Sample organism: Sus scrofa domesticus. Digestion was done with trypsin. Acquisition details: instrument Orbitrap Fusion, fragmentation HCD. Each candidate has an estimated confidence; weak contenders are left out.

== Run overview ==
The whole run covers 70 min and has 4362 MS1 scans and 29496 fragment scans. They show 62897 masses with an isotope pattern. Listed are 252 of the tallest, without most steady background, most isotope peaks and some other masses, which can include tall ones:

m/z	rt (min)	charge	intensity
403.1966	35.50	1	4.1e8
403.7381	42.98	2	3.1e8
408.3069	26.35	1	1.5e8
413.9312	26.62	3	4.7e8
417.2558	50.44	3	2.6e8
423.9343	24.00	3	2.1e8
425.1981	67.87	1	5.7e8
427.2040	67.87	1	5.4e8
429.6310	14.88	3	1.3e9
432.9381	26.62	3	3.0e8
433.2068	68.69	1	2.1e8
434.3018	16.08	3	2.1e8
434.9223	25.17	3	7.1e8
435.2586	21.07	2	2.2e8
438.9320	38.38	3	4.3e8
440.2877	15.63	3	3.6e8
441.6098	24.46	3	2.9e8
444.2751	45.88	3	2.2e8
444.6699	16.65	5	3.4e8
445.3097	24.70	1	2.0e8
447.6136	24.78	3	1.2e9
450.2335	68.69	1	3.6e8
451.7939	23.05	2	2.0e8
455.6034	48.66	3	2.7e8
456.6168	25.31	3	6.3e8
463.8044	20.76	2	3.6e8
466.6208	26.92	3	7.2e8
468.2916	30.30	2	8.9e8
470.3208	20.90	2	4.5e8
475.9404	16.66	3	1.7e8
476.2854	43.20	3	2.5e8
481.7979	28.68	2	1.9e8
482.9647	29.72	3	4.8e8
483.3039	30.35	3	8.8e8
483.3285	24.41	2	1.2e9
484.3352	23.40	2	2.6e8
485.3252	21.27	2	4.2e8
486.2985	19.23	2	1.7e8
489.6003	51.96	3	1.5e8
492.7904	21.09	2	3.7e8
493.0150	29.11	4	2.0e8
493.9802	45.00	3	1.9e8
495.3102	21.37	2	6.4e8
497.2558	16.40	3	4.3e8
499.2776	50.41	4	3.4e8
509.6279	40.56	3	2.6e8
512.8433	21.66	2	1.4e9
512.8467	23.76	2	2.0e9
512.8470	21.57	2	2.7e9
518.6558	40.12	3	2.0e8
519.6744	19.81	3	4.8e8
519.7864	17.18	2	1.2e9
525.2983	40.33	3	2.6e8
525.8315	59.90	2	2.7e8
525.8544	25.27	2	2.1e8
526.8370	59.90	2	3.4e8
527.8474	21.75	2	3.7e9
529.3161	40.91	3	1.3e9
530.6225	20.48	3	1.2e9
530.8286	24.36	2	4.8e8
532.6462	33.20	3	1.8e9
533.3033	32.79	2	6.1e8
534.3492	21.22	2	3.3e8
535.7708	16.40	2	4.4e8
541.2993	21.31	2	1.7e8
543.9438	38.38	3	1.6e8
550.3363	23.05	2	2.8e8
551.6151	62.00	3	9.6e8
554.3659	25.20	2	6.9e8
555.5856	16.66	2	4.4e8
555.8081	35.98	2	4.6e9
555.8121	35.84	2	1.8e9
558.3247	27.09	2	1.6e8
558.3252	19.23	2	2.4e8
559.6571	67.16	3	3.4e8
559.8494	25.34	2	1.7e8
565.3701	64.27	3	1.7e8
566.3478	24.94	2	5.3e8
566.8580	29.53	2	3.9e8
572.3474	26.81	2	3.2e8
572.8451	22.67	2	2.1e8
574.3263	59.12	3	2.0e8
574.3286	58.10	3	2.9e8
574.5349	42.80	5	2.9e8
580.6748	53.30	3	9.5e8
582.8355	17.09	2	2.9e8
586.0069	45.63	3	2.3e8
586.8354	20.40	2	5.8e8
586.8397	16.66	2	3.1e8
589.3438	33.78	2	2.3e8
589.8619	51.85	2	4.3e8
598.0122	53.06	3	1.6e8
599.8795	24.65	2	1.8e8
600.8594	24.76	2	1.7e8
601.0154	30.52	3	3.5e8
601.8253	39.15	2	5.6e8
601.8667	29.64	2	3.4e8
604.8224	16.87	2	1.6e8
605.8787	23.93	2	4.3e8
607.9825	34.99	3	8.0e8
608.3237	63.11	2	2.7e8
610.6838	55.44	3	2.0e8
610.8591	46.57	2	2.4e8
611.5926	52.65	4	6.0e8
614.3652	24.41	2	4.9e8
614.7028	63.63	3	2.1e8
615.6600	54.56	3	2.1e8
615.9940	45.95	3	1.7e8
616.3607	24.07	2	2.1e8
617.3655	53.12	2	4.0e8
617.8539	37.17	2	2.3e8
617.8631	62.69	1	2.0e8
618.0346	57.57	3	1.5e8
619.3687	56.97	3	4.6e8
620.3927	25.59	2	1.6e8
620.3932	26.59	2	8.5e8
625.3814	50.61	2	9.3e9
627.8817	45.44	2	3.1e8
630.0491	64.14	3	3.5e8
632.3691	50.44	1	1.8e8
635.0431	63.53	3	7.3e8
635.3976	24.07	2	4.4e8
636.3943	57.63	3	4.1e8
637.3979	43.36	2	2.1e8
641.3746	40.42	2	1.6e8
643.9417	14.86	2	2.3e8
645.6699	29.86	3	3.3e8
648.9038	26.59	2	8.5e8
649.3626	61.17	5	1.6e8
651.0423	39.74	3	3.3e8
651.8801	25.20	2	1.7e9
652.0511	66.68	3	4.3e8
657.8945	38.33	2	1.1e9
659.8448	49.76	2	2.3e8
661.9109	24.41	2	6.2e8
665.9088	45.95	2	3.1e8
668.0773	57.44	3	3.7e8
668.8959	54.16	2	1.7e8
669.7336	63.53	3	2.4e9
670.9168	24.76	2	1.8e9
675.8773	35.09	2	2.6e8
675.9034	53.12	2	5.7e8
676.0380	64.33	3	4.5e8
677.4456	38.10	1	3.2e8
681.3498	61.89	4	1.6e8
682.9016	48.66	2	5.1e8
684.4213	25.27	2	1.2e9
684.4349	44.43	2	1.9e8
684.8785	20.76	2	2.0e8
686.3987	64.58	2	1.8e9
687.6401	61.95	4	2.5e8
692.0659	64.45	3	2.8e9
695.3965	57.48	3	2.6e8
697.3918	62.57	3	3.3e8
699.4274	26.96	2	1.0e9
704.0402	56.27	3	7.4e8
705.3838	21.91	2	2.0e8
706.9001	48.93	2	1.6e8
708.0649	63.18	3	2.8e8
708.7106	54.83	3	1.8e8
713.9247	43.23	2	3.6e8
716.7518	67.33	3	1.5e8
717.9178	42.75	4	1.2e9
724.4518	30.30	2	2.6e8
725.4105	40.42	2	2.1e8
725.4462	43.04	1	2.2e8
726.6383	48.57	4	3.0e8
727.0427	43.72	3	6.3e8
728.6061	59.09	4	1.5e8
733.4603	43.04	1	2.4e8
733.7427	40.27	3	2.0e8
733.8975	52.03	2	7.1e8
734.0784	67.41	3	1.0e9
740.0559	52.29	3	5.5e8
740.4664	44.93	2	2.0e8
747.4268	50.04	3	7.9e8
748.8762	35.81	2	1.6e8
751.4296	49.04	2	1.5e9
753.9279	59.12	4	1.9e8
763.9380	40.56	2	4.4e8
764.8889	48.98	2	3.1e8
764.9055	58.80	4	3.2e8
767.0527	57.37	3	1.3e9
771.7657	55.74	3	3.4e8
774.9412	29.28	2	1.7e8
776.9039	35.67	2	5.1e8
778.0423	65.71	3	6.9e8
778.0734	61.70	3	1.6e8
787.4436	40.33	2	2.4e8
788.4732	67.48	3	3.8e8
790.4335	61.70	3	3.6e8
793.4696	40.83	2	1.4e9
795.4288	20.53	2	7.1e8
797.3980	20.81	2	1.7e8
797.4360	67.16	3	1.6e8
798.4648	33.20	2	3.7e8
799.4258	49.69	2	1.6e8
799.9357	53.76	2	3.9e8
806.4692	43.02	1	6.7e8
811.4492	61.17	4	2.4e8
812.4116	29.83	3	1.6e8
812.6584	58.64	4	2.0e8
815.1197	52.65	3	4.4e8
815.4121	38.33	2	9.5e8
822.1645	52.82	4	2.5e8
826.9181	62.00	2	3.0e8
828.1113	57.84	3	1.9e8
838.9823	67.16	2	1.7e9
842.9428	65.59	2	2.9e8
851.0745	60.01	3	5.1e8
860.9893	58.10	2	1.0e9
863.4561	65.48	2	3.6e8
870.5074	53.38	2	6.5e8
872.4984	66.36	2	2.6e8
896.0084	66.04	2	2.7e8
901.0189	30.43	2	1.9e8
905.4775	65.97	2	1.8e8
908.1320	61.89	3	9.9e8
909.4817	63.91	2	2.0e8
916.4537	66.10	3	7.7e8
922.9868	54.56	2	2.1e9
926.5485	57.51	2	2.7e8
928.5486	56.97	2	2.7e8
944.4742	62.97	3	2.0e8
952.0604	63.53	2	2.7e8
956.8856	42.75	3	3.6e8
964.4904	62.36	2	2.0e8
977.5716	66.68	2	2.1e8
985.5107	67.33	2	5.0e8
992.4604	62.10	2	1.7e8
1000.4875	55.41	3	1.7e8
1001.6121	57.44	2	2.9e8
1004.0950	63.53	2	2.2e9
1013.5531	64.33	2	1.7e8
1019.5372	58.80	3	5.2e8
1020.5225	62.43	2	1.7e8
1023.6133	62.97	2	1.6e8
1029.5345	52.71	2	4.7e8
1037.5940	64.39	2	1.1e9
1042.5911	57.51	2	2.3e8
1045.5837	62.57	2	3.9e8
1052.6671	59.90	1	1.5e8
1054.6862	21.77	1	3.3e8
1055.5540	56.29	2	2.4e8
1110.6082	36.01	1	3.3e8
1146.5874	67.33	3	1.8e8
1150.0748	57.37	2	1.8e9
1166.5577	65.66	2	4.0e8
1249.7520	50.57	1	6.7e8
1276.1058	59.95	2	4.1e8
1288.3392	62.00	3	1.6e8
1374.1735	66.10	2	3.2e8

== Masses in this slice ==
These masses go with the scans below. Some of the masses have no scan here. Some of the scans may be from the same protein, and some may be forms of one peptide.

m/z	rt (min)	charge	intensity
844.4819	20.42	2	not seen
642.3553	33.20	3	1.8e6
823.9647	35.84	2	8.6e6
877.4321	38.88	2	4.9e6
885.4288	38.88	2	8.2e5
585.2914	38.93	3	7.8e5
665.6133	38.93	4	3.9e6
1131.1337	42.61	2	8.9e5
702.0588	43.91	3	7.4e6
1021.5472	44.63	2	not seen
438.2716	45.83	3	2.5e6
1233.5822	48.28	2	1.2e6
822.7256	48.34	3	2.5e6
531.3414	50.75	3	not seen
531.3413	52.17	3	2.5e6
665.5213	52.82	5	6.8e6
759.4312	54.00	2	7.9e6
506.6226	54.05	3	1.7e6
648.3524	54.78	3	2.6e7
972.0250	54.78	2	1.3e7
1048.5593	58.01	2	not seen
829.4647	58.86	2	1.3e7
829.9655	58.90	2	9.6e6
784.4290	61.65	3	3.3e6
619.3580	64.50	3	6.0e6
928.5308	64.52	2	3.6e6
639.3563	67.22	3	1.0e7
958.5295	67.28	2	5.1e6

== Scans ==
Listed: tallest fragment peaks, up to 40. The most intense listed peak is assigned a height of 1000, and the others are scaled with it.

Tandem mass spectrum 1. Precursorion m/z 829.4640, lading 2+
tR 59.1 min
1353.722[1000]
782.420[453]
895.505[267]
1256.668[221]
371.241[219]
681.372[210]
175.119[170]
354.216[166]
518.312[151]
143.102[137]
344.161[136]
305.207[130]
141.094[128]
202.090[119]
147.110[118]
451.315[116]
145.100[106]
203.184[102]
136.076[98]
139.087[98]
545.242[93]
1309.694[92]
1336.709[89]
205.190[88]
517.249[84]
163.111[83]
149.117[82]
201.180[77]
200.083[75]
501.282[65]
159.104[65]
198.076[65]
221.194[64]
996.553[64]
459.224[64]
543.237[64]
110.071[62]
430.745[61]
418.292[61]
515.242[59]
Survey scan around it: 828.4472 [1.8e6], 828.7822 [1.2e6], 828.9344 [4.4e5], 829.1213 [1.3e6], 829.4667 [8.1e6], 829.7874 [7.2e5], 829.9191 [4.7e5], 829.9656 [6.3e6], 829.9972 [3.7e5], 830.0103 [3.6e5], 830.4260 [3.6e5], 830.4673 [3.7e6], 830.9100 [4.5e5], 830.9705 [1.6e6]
Fragment annotation:
175.119 y1 +R
371.241 y3 +PV
518.312 y4 +F
681.372 y5 +Y
782.420 y6 +T
895.505 y7 +I
996.553 y8 +T
1256.668 y10 +PY
354.216 y3-NH3
501.282 y4-NH3
136.076 imm. Y
Peptide matches:
1) (itraq8)-PPYTITYFPVR 99%
Source protein: Glutathione S-transferase P (GSTP1, P80031)

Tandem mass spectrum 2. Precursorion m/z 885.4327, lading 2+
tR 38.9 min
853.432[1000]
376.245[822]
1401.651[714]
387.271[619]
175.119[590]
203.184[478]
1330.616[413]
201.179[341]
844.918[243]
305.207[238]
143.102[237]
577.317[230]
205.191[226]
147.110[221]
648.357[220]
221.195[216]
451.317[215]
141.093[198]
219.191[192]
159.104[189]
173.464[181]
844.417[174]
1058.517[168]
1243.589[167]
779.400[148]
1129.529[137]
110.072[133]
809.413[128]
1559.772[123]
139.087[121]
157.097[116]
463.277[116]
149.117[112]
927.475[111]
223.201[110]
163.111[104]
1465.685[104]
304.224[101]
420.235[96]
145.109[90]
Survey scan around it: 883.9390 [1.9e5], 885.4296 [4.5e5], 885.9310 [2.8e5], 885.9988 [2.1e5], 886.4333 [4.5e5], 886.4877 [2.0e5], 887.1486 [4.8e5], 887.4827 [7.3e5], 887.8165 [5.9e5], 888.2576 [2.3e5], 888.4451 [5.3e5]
Fragment annotation:
175.119 y1 +R
387.271 y3 +LV
844.417 y7
376.245 b1 +(itraq8)-A
463.277 b2 +S
577.317 b3 +N
648.357 b4 +A
779.400 b5 +M
1129.529 y10-CH4SO
853.432 precursor-CH4SO++
Peptide matches:
1) (itraq8)-ASNAMM(ox)NNNDLVR 95%
2) (itraq8)-ASNAM(ox)MNNNDLVR 5%
Same sequence; the site is what is uncertain.
Source protein: Tropomodulin-1 (TMOD1, A0A4X1UDZ5)

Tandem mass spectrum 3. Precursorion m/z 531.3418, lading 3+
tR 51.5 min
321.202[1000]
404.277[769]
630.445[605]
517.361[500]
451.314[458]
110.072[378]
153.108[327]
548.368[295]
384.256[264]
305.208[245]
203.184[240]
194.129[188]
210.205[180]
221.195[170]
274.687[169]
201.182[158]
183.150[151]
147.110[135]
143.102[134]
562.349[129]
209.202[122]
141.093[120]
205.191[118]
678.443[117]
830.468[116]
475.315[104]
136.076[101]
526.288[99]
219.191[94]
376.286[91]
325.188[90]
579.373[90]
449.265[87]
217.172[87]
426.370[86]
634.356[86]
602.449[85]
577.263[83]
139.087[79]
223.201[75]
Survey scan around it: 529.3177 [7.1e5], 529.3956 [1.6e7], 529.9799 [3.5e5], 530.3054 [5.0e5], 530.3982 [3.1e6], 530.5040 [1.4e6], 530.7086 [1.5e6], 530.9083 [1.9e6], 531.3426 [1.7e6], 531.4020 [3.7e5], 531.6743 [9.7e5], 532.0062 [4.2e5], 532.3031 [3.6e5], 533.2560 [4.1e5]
Fragment annotation:
451.314 y1 +K(itraq8)
579.373 y2 +Q
678.443 y3 +V
404.277 b1 +(itraq8)-V
517.361 b2 +L
630.445 b3 +L
384.256 b4++ +H
562.349 y2-NH3
376.286 a1
602.449 a3
110.072 imm. H
305.208 whole tag
Peptide matches:
1) (itraq8)-VLLHFVQK(itraq8) 95%
Source protein: Prostamide/prostaglandin F synthase (PRXL2B, A9CQL8)

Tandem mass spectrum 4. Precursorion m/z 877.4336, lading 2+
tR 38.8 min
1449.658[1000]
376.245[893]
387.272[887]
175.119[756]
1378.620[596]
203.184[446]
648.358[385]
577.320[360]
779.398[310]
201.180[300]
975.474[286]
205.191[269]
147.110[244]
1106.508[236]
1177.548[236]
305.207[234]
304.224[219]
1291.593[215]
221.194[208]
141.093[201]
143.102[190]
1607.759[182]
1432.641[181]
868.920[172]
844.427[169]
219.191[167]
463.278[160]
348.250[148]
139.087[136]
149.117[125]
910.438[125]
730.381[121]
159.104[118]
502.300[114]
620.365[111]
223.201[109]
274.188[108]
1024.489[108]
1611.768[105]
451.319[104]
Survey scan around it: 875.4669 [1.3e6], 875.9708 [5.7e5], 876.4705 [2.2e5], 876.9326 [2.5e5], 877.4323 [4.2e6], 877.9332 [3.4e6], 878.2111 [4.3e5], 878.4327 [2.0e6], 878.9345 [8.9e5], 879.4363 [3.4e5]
Relative to scan 2, this peptide measures about 16.00 Da lighter. Recurring here: scan 2's b1, b2, b3, b4, b5, y1, y3 and y7.
Fragment annotation:
175.119 y1 +R
274.188 y2 +V
387.272 y3 +L
502.300 y4 +D
730.381 y6 +NN
844.427 y7 +N
975.474 y8 +M
1106.508 y9 +M
1177.548 y10 +A
1291.593 y11 +N
1378.620 y12 +S
376.245 b1 +(itraq8)-A
463.278 b2 +S
577.320 b3 +N
648.358 b4 +A
779.398 b5 +M
910.438 b6 +M
1024.489 b7 +N
348.250 a1
620.365 a4
868.920 precursor-NH3++
Peptide matches:
1) (itraq8)-ASNAMMNNNDLVR 99%
Source protein: Tropomodulin-1 (TMOD1, A0A4X1UDZ5)

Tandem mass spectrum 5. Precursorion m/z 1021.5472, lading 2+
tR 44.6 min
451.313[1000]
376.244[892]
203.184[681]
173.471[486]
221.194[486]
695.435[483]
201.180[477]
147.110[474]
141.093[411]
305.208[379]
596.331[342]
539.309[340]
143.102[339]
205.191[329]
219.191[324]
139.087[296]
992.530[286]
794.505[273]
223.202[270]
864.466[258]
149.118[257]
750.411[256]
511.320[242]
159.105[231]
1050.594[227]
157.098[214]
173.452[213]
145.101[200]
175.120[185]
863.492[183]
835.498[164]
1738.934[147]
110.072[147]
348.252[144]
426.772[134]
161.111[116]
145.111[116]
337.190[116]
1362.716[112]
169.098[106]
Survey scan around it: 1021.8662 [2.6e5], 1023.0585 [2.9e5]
Fragment annotation:
451.313 y1 +K(itraq8)
1050.594 y7
376.244 b1 +(itraq8)-A
539.309 b2 +Y
596.331 b3 +G
750.411 b5 +PG
863.492 b6 +I
992.530 b7 +E
348.252 a1
511.320 a2
835.498 a6
Peptide matches:
1) (itraq8)-AYGPGIEPTGNMVK(itraq8) 70%
2) something else 30%
Source protein: Filamin A, alpha (FLNA, A0A0B8RSX6), if the peptide is right

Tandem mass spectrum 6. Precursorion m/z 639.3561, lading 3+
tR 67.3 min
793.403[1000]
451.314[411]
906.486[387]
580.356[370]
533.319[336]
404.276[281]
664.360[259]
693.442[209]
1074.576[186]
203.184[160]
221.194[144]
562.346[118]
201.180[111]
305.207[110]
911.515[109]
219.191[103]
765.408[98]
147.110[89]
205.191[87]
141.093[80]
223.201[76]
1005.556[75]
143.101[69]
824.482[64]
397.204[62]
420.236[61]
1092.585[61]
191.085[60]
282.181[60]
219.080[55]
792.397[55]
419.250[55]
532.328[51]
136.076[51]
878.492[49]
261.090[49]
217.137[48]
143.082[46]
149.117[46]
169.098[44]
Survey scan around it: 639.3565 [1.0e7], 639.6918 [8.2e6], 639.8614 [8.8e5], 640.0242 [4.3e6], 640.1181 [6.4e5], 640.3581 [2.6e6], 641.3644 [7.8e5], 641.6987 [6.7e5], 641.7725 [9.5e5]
Fragment annotation:
451.314 y1 +K(itraq8)
580.356 y2 +E
693.442 y3 +L
824.482 y4 +M
911.515 y5 +S
404.276 b1 +(itraq8)-V
533.319 b2 +E
664.360 b3 +M
793.403 b4 +E
906.486 b5 +I
1005.556 b6 +V
1092.585 b7 +S
562.346 y2-H2O
1074.576 b7-H2O
765.408 a4
878.492 a5
191.085 int SM-CO
219.080 int SM
261.090 int EM
Peptide matches:
1) (itraq8)-VEMEIVSMLEK(itraq8) 99%
Source protein: Tropomodulin-1 (TMOD1, A0A4X1UDZ5)

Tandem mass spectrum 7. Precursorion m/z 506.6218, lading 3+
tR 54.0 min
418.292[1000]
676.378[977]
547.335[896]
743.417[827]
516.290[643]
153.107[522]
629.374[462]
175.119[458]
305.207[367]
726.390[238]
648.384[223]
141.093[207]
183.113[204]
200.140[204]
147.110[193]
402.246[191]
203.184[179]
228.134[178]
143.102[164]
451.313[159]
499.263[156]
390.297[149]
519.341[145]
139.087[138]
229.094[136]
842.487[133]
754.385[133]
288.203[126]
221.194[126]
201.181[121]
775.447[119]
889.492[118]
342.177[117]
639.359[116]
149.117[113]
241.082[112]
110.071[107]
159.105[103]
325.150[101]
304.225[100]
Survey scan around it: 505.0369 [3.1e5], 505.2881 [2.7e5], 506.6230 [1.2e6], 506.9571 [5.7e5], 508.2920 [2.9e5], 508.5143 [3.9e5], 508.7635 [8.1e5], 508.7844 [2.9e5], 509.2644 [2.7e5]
Fragment annotation:
175.119 y1 +R
288.203 y2 +I
402.246 y3 +N
516.290 y4 +N
629.374 y5 +L
743.417 y6 +N
842.487 y7 +V
418.292 b1 +(itraq8)-L
547.335 b2 +E
676.378 b3 +E
775.447 b4 +V
889.492 b5 +N
499.263 y4-NH3
726.390 y6-NH3
519.341 a2
648.384 a3
200.140 int NL-CO
228.134 int NL
229.094 int NN
342.177 int NLN
Peptide matches:
1) (itraq8)-LEEVNLNNIR 99%
Source protein: Tropomodulin-1 (TMOD1, A0A4X1UDZ5)

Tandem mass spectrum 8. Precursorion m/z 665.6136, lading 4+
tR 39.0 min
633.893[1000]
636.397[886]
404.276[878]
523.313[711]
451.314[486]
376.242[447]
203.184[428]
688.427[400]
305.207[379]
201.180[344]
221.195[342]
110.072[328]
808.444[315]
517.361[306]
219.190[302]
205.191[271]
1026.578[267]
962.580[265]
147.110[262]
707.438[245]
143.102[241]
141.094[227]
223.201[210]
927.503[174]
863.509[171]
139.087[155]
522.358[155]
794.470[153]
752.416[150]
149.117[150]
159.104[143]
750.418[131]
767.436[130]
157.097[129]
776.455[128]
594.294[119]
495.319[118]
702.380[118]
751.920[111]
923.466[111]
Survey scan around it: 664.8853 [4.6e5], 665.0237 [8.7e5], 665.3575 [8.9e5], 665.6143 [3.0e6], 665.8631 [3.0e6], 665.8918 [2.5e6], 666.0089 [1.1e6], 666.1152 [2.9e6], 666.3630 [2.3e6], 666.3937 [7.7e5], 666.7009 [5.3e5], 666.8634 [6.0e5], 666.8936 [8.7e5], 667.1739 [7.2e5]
Fragment annotation: no assignments
Peptide matches: no reliable match

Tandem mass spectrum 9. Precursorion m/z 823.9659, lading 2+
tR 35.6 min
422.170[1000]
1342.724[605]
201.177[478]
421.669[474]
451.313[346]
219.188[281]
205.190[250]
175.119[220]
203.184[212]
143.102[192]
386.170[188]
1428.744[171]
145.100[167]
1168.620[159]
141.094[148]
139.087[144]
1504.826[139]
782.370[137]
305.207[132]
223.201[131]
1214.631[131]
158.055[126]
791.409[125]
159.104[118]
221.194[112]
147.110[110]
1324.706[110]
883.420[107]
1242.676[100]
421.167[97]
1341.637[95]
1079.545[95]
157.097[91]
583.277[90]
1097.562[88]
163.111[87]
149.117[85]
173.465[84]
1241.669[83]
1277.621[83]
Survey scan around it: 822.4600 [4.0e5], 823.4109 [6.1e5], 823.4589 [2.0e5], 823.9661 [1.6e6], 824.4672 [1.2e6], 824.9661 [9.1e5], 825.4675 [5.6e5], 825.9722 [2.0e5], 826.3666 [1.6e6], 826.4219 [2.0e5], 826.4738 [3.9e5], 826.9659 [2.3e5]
Fragment annotation: no assignments
Peptide matches: no confident match

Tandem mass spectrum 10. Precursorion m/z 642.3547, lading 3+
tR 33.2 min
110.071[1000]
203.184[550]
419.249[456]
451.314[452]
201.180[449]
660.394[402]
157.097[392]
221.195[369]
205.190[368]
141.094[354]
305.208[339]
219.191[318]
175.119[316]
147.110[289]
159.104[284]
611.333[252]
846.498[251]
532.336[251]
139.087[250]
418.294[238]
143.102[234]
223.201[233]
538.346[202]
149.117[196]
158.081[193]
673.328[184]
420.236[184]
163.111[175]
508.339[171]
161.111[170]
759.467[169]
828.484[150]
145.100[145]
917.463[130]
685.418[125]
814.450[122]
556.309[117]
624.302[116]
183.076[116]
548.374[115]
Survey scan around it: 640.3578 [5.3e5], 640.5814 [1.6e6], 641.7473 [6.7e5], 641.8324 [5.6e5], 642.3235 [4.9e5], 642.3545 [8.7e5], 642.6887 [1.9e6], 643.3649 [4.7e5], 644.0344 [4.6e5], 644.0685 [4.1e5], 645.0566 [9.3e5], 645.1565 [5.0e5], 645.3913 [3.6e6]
Fragment annotation:
451.314 y1 +K(itraq8)
538.346 y2 +S
685.418 y3 +F
814.450 y4 +E
419.249 b1 +(itraq8)-N
532.336 b2 +I
660.394 b3 +Q
759.467 b4 +V
846.498 b5 +S
556.309 b7++ +HQ
828.484 b5-H2O
110.071 imm. H
305.208 whole tag
Peptide matches:
1) (itraq8)-NIQVSHQEFSK(itraq8) 99%
Source protein: Programmed cell death 6-interacting protein (PDCD6IP, A0A8D0Q6H0)

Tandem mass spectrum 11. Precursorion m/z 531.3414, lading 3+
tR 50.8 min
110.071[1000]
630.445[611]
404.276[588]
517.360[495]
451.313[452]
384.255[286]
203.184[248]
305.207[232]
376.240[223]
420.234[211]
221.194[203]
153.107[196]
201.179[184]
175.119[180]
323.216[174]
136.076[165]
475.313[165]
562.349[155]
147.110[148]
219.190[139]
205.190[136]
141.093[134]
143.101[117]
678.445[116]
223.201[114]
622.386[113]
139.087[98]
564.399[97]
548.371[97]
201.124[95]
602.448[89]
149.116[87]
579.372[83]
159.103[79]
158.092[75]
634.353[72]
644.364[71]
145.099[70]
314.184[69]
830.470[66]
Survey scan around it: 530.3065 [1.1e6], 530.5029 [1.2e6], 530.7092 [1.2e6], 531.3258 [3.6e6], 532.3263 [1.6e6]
The same precursor as scan 3. Shared peaks include that scan's b1, b2, b3, b4++, y1, y2 and y3.
Fragment annotation:
451.313 y1 +K(itraq8)
579.372 y2 +Q
678.445 y3 +V
404.276 b1 +(itraq8)-V
517.360 b2 +L
630.445 b3 +L
384.255 b4++ +H
562.349 y2-NH3
602.448 a3
110.071 imm. H
Peptide matches:
1) (itraq8)-VLLHFVQK(itraq8) 99%
Source protein: Prostamide/prostaglandin F synthase (PRXL2B, A9CQL8)

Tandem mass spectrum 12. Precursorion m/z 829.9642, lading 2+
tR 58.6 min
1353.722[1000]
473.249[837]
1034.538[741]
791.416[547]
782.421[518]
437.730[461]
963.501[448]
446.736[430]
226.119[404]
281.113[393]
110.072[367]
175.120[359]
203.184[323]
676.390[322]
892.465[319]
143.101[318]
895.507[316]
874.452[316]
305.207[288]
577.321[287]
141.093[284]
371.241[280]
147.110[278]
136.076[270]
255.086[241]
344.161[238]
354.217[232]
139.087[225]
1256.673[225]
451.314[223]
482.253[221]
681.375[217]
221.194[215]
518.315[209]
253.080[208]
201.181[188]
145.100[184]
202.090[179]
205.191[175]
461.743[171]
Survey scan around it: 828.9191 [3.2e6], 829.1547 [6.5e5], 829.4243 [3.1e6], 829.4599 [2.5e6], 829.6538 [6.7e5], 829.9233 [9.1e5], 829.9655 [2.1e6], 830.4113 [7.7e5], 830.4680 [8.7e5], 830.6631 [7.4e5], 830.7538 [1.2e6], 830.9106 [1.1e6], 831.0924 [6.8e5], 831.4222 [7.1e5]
Fragment annotation:
175.120 y1 +R
371.241 y3 +PV
518.315 y4 +F
681.375 y5 +Y
782.421 y6 +T
895.507 y7 +I
1256.673 y10 +PYT
354.217 y3-NH3
136.076 imm. Y
Peptide matches:
1) (itraq8)-PPYTITYFPVR via the M+1 peak 99%
Source protein: Glutathione S-transferase P (GSTP1, P80031)

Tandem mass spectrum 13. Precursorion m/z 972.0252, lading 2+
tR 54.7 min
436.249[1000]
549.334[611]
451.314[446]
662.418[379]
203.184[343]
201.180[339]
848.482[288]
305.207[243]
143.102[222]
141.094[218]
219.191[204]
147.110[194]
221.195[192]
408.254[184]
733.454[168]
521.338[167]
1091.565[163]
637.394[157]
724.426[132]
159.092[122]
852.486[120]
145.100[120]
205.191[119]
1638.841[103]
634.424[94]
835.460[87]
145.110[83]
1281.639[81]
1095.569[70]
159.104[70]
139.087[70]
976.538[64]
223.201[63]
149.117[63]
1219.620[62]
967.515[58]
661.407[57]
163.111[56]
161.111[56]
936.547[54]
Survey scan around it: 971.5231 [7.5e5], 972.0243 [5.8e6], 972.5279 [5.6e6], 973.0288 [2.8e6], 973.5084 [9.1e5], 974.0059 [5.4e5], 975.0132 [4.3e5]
Fragment annotation:
451.314 y1 +K(itraq8)
637.394 y2 +W
724.426 y3 +S
852.486 y4 +Q
967.515 y5 +D
1095.569 y6 +Q
1281.639 y8 +AD
436.249 b1 +(itraq8)-M
549.334 b2 +L
662.418 b3 +L
733.454 b4 +A
848.482 b5 +D
976.538 b6 +Q
1091.565 b7 +D
1219.620 b8 +Q
835.460 y4-NH3
408.254 a1
521.338 a2
634.424 a3
159.092 imm. W
Peptide matches:
1) (itraq8)-MLLADQDQSWK(itraq8) 99%
Source protein: Glutathione S-transferase P (GSTP1, P80031)

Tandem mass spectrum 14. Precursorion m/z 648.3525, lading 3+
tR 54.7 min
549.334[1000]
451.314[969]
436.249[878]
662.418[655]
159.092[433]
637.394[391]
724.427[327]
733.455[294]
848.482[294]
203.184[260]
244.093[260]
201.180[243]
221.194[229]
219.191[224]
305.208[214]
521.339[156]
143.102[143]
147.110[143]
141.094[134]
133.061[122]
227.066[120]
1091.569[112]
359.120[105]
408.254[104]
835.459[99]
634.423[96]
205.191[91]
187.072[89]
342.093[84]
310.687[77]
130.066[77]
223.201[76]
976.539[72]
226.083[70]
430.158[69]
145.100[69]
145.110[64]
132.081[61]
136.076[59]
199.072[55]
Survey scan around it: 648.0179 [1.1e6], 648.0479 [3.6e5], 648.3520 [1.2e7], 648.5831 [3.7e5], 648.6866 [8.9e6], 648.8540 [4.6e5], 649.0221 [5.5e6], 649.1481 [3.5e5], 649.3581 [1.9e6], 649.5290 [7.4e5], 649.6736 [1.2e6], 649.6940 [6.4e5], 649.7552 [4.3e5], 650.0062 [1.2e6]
The same neutral mass as scan 13, in a different charge state and at about the same time. Shared peaks include that scan's b3, b4, b5, b6, b7, y1, y2 and y3.
Fragment annotation:
451.314 y1 +K(itraq8)
637.394 y2 +W
724.427 y3 +S
436.249 b1 +(itraq8)-M
549.334 b2 +L
662.418 b3 +L
733.455 b4 +A
848.482 b5 +D
976.539 b6 +Q
1091.569 b7 +D
310.687 y2-NH3++
835.459 y4-NH3
408.254 a1
521.339 a2
634.423 a3
187.072 int AD
244.093 int DQ
359.120 int DQD
430.158 int ADQD
159.092 imm. W
Peptide matches:
1) (itraq8)-MLLADQDQSWK(itraq8) 99%
Source protein: Glutathione S-transferase P (GSTP1, P80031)

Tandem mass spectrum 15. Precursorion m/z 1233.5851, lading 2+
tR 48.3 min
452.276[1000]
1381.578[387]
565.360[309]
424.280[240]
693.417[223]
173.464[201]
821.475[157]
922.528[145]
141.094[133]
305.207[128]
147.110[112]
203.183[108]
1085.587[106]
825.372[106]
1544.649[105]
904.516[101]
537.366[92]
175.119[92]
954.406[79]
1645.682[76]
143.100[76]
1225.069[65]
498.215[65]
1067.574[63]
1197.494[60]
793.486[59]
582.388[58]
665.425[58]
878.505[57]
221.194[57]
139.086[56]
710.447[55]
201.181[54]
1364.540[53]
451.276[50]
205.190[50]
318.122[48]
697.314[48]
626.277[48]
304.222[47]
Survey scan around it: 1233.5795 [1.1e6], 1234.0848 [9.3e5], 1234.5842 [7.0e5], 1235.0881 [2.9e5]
Fragment annotation:
175.119 y1 +R
498.215 y3 +YC(cam)
626.277 y4 +Q
697.314 y5 +A
825.372 y6 +Q
954.406 y7 +E
1197.494 y10 +GGE
1381.578 y12 +PS
1544.649 y13 +Y
1645.682 y14 +T
452.276 b1 +(itraq8)-F
565.360 b2 +I
693.417 b3 +Q
821.475 b4 +Q
922.528 b5 +T
1085.587 b6 +Y
318.122 y2-NH3
1364.540 y12-NH3
904.516 b5-H2O
1067.574 b6-H2O
424.280 a1
537.366 a2
665.425 a3
793.486 a4
1225.069 precursor-NH3++
Peptide matches:
1) (itraq8)-FIQQTYPSGGEEQAQYC(cam)R 99%
Source protein: Programmed cell death 6-interacting protein (PDCD6IP, A0A8D0Q6H0)

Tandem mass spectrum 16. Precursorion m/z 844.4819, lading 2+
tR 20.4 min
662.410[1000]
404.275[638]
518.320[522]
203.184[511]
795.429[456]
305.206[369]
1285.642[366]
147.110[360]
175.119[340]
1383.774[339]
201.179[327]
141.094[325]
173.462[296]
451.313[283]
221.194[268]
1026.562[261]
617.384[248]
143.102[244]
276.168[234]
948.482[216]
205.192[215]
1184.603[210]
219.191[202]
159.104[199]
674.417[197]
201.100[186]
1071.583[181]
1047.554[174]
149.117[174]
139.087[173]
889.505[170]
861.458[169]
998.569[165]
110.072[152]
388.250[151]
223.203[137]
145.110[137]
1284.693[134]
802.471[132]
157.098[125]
Fragment annotation:
451.313 y1 +K(itraq8)
662.410 y3 +PN
1071.583 y8
1284.693 y10 +NV
404.275 b1 +(itraq8)-V
518.320 b2 +N
617.384 b3 +V
674.417 b4 +G
802.471 b6 +AG
889.505 b7 +S
1026.562 b8 +H
998.569 a8
110.072 imm. H
Peptide matches:
1) (itraq8)-VNVGAGSHPNK(itraq8) 99%
Source protein: Filamin A, alpha (FLNA, A0A0B8RSX6)

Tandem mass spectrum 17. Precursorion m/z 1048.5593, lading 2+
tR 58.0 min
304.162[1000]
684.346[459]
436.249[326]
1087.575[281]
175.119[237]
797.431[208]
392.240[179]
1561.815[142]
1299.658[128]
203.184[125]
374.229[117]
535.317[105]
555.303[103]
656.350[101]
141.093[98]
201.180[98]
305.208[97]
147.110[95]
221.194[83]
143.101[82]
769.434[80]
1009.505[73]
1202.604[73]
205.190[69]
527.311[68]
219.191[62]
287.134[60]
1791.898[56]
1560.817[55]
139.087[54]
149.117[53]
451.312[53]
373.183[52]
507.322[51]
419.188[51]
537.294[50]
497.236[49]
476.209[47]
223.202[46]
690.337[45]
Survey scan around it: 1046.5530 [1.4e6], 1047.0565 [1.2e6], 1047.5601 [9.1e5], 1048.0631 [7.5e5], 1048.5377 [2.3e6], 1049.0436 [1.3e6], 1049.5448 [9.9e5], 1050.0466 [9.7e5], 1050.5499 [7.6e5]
Fragment annotation:
175.119 y1 +R
1560.817 y14
436.249 b1 +(itraq8)-M
535.317 b2 +V
507.322 a2
1561.815 y14 isotope
Peptide matches:
1) (itraq8)-MVPVSVQQSLAAYNQR via the M+1 peak 20%
2) (itraq8)-MVPVSVQQSLAAYNQ(deam)R 10%
3) something else 70%
The extra dalton could be deamidation or an isotope peak.
Source protein: Programmed cell death 6-interacting protein (PDCD6IP, A0A8D0Q6H0), if the peptide is right

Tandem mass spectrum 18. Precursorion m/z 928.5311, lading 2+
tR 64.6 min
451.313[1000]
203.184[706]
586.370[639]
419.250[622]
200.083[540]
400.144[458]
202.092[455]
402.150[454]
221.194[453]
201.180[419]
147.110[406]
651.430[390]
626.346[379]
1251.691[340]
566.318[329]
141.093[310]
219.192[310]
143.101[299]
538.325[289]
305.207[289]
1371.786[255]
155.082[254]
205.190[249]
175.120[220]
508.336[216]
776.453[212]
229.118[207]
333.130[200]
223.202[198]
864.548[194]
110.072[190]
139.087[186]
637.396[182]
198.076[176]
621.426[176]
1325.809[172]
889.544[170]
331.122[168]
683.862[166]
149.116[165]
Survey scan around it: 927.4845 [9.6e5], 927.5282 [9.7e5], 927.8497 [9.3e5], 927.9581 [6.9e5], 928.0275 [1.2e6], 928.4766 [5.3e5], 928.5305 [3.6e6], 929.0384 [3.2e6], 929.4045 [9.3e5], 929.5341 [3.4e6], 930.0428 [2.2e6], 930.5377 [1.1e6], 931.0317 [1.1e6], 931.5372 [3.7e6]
Fragment annotation:
451.313 y1 +K(itraq8)
637.396 y2 +W
419.250 b1 +(itraq8)-N
566.318 b2 +F
776.453 b4 +PL
889.544 b5 +L
538.325 a2
305.207 whole tag
Peptide matches:
1) (itraq8)-NFPLLMQAWK(itraq8) 99%
Source protein: Aldehyde dehydrogenase, mitochondrial (ALDH2, Q2XQV4)

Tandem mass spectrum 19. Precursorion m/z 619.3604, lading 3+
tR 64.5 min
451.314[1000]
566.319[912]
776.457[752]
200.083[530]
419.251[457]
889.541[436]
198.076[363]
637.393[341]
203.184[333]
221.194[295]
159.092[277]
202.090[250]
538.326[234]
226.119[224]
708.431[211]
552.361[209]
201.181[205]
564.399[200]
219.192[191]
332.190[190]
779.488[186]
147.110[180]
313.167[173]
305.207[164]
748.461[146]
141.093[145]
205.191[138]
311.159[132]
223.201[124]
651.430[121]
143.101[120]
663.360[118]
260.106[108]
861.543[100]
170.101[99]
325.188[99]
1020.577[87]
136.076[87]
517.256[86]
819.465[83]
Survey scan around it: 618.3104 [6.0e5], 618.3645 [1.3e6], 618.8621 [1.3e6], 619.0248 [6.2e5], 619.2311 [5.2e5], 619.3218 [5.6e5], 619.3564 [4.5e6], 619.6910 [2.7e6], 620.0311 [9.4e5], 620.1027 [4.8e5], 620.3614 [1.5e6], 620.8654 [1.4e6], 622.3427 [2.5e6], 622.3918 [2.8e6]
The same neutral mass as scan 18, at another charge and at about the same time. Shared peaks include scan 18's b1, b2, b4, b5, y1 and y2.
Fragment annotation:
451.314 y1 +K(itraq8)
637.393 y2 +W
708.431 y3 +A
419.251 b1 +(itraq8)-N
566.319 b2 +F
776.457 b4 +PL
889.541 b5 +L
1020.577 b6 +M
819.465 y4-NH3
538.326 a2
748.461 a4
861.543 a5
260.106 int MQ
159.092 imm. W
Peptide matches:
1) (itraq8)-NFPLLMQAWK(itraq8) 99%
Source protein: Aldehyde dehydrogenase, mitochondrial (ALDH2, Q2XQV4)

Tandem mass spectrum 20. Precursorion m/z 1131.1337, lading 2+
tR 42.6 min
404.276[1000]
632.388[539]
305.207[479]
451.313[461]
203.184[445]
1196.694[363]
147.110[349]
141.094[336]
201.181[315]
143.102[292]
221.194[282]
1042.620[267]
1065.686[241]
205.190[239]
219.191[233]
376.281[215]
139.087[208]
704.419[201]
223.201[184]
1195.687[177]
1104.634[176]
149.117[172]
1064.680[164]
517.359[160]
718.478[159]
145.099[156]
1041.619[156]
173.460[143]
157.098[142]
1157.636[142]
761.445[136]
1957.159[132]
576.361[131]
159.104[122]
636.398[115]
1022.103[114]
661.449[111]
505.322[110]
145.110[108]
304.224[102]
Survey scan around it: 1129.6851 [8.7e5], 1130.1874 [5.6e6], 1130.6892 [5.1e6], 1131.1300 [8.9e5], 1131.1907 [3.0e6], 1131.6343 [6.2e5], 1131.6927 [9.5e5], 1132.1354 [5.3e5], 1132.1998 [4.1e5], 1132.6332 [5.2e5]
Fragment annotation:
451.313 y1 +K(itraq8)
636.398 y3 +AN
1104.634 y8
404.276 b1 +(itraq8)-V
505.322 b2 +T
576.361 b3 +A
704.419 b4 +Q
761.445 b5 +G
1157.636 b9
376.281 a1
Peptide matches:
1) (itraq8)-VTAQGPGLEPSGNIANK(itraq8) 99%
Source protein: Filamin A, alpha (FLNA, A0A0B8RSX6)
Looks chimeric with: (itraq8)-VLDK(itraq8)PGPPEGPLK(itraq8) (2+), giving b2 517.359, b3 632.388, y3 661.449, y7 1041.619, b4 1064.680, y9 1195.687

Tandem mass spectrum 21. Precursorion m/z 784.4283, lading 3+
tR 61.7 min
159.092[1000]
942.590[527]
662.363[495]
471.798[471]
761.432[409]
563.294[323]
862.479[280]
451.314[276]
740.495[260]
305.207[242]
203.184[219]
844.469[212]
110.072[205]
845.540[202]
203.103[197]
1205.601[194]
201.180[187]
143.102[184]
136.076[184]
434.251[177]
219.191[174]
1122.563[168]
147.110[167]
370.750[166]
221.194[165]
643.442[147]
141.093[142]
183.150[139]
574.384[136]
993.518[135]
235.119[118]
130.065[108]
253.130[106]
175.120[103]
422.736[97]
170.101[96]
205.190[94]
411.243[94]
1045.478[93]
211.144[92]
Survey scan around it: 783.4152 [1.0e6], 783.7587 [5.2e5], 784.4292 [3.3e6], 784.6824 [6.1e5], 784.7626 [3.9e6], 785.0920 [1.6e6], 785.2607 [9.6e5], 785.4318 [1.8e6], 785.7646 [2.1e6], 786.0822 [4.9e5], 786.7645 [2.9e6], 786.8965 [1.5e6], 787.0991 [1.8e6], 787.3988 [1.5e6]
Fragment annotation:
203.103 y2 +PS
845.540 y5 +PLK(itraq8)
942.590 y6 +P
471.798 y6++
434.251 b1 +(itraq8)-E
563.294 b2 +E
662.363 b3 +V
761.432 b4 +V
862.479 b5 +T
993.518 b6 +M
1122.563 b7 +E
844.469 b5-H2O
1205.601 b8-H2O
183.150 int PL-CO
211.144 int PL
643.442 int PLK(itraq8)
740.495 int PPLK(itraq8)
159.092 imm. W
Peptide matches:
1) (itraq8)-EEVVTMETWPPLK(itraq8)PS 99%
Source protein: Glutathione S-transferase P (GSTP1, P80031)

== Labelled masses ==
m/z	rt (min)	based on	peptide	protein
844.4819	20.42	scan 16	(itraq8)-VNVGAGSHPNK(itraq8)	FLNA
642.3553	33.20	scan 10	(itraq8)-NIQVSHQEFSK(itraq8)	PDCD6IP
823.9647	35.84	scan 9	no label	-
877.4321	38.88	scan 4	(itraq8)-ASNAMMNNNDLVR	TMOD1
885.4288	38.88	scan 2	(itraq8)-ASNAMM(ox)NNNDLVR (site uncertain)	TMOD1
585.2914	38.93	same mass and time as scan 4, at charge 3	(itraq8)-ASNAMMNNNDLVR	TMOD1
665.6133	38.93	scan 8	no label	-
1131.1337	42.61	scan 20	(itraq8)-VTAQGPGLEPSGNIANK(itraq8)	FLNA
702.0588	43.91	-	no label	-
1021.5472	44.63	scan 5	(itraq8)-AYGPGIEPTGNMVK(itraq8) (uncertain)	FLNA, if the peptide is right
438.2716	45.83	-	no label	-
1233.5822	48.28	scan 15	(itraq8)-FIQQTYPSGGEEQAQYC(cam)R	PDCD6IP
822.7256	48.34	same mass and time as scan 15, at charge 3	(itraq8)-FIQQTYPSGGEEQAQYC(cam)R	PDCD6IP
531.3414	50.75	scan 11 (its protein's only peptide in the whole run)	(itraq8)-VLLHFVQK(itraq8)	PRXL2B (rests on one peptide)
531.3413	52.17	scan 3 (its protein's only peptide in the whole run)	(itraq8)-VLLHFVQK(itraq8)	PRXL2B (rests on one peptide)
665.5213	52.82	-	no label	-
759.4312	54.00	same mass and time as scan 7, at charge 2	(itraq8)-LEEVNLNNIR	TMOD1
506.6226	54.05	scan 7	(itraq8)-LEEVNLNNIR	TMOD1
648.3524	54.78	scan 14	(itraq8)-MLLADQDQSWK(itraq8)	GSTP1
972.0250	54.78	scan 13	(itraq8)-MLLADQDQSWK(itraq8)	GSTP1
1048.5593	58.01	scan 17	(itraq8)-MVPVSVQQSLAAYNQR via the M+1 peak (only a guess)	PDCD6IP, if the peptide is right
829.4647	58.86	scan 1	(itraq8)-PPYTITYFPVR	GSTP1
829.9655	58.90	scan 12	(itraq8)-PPYTITYFPVR via the M+1 peak	GSTP1
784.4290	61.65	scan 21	(itraq8)-EEVVTMETWPPLK(itraq8)PS	GSTP1
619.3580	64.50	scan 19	(itraq8)-NFPLLMQAWK(itraq8)	ALDH2
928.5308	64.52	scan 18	(itraq8)-NFPLLMQAWK(itraq8)	ALDH2
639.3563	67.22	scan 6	(itraq8)-VEMEIVSMLEK(itraq8)	TMOD1
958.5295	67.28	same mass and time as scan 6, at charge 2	(itraq8)-VEMEIVSMLEK(itraq8)	TMOD1

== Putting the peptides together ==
- Scans 1, 12, 13, 14 and 21: 3 peptides of Glutathione S-transferase P (GSTP1, P80031). These scans cover residues 1-11 and 19-44 of its 207 residues.
- Scans 2, 4, 6 and 7: 3 peptides of Tropomodulin-1 (TMOD1, A0A4X1UDZ5). These scans cover residues 197-206, 298-308 and 328-340 of its 359 residues.
- Scans 10 and 15: 2 peptides of Programmed cell death 6-interacting protein (PDCD6IP, A0A8D0Q6H0). These scans cover residues 24-41 and 633-643 of its 885 residues. Scan 17 may belong here too.
- Scans 16 and 20: 2 peptides of Filamin A, alpha (FLNA, A0A0B8RSX6). These scans cover residues 384-400 and 761-771 of its 2639 residues. Scan 5 may belong here too.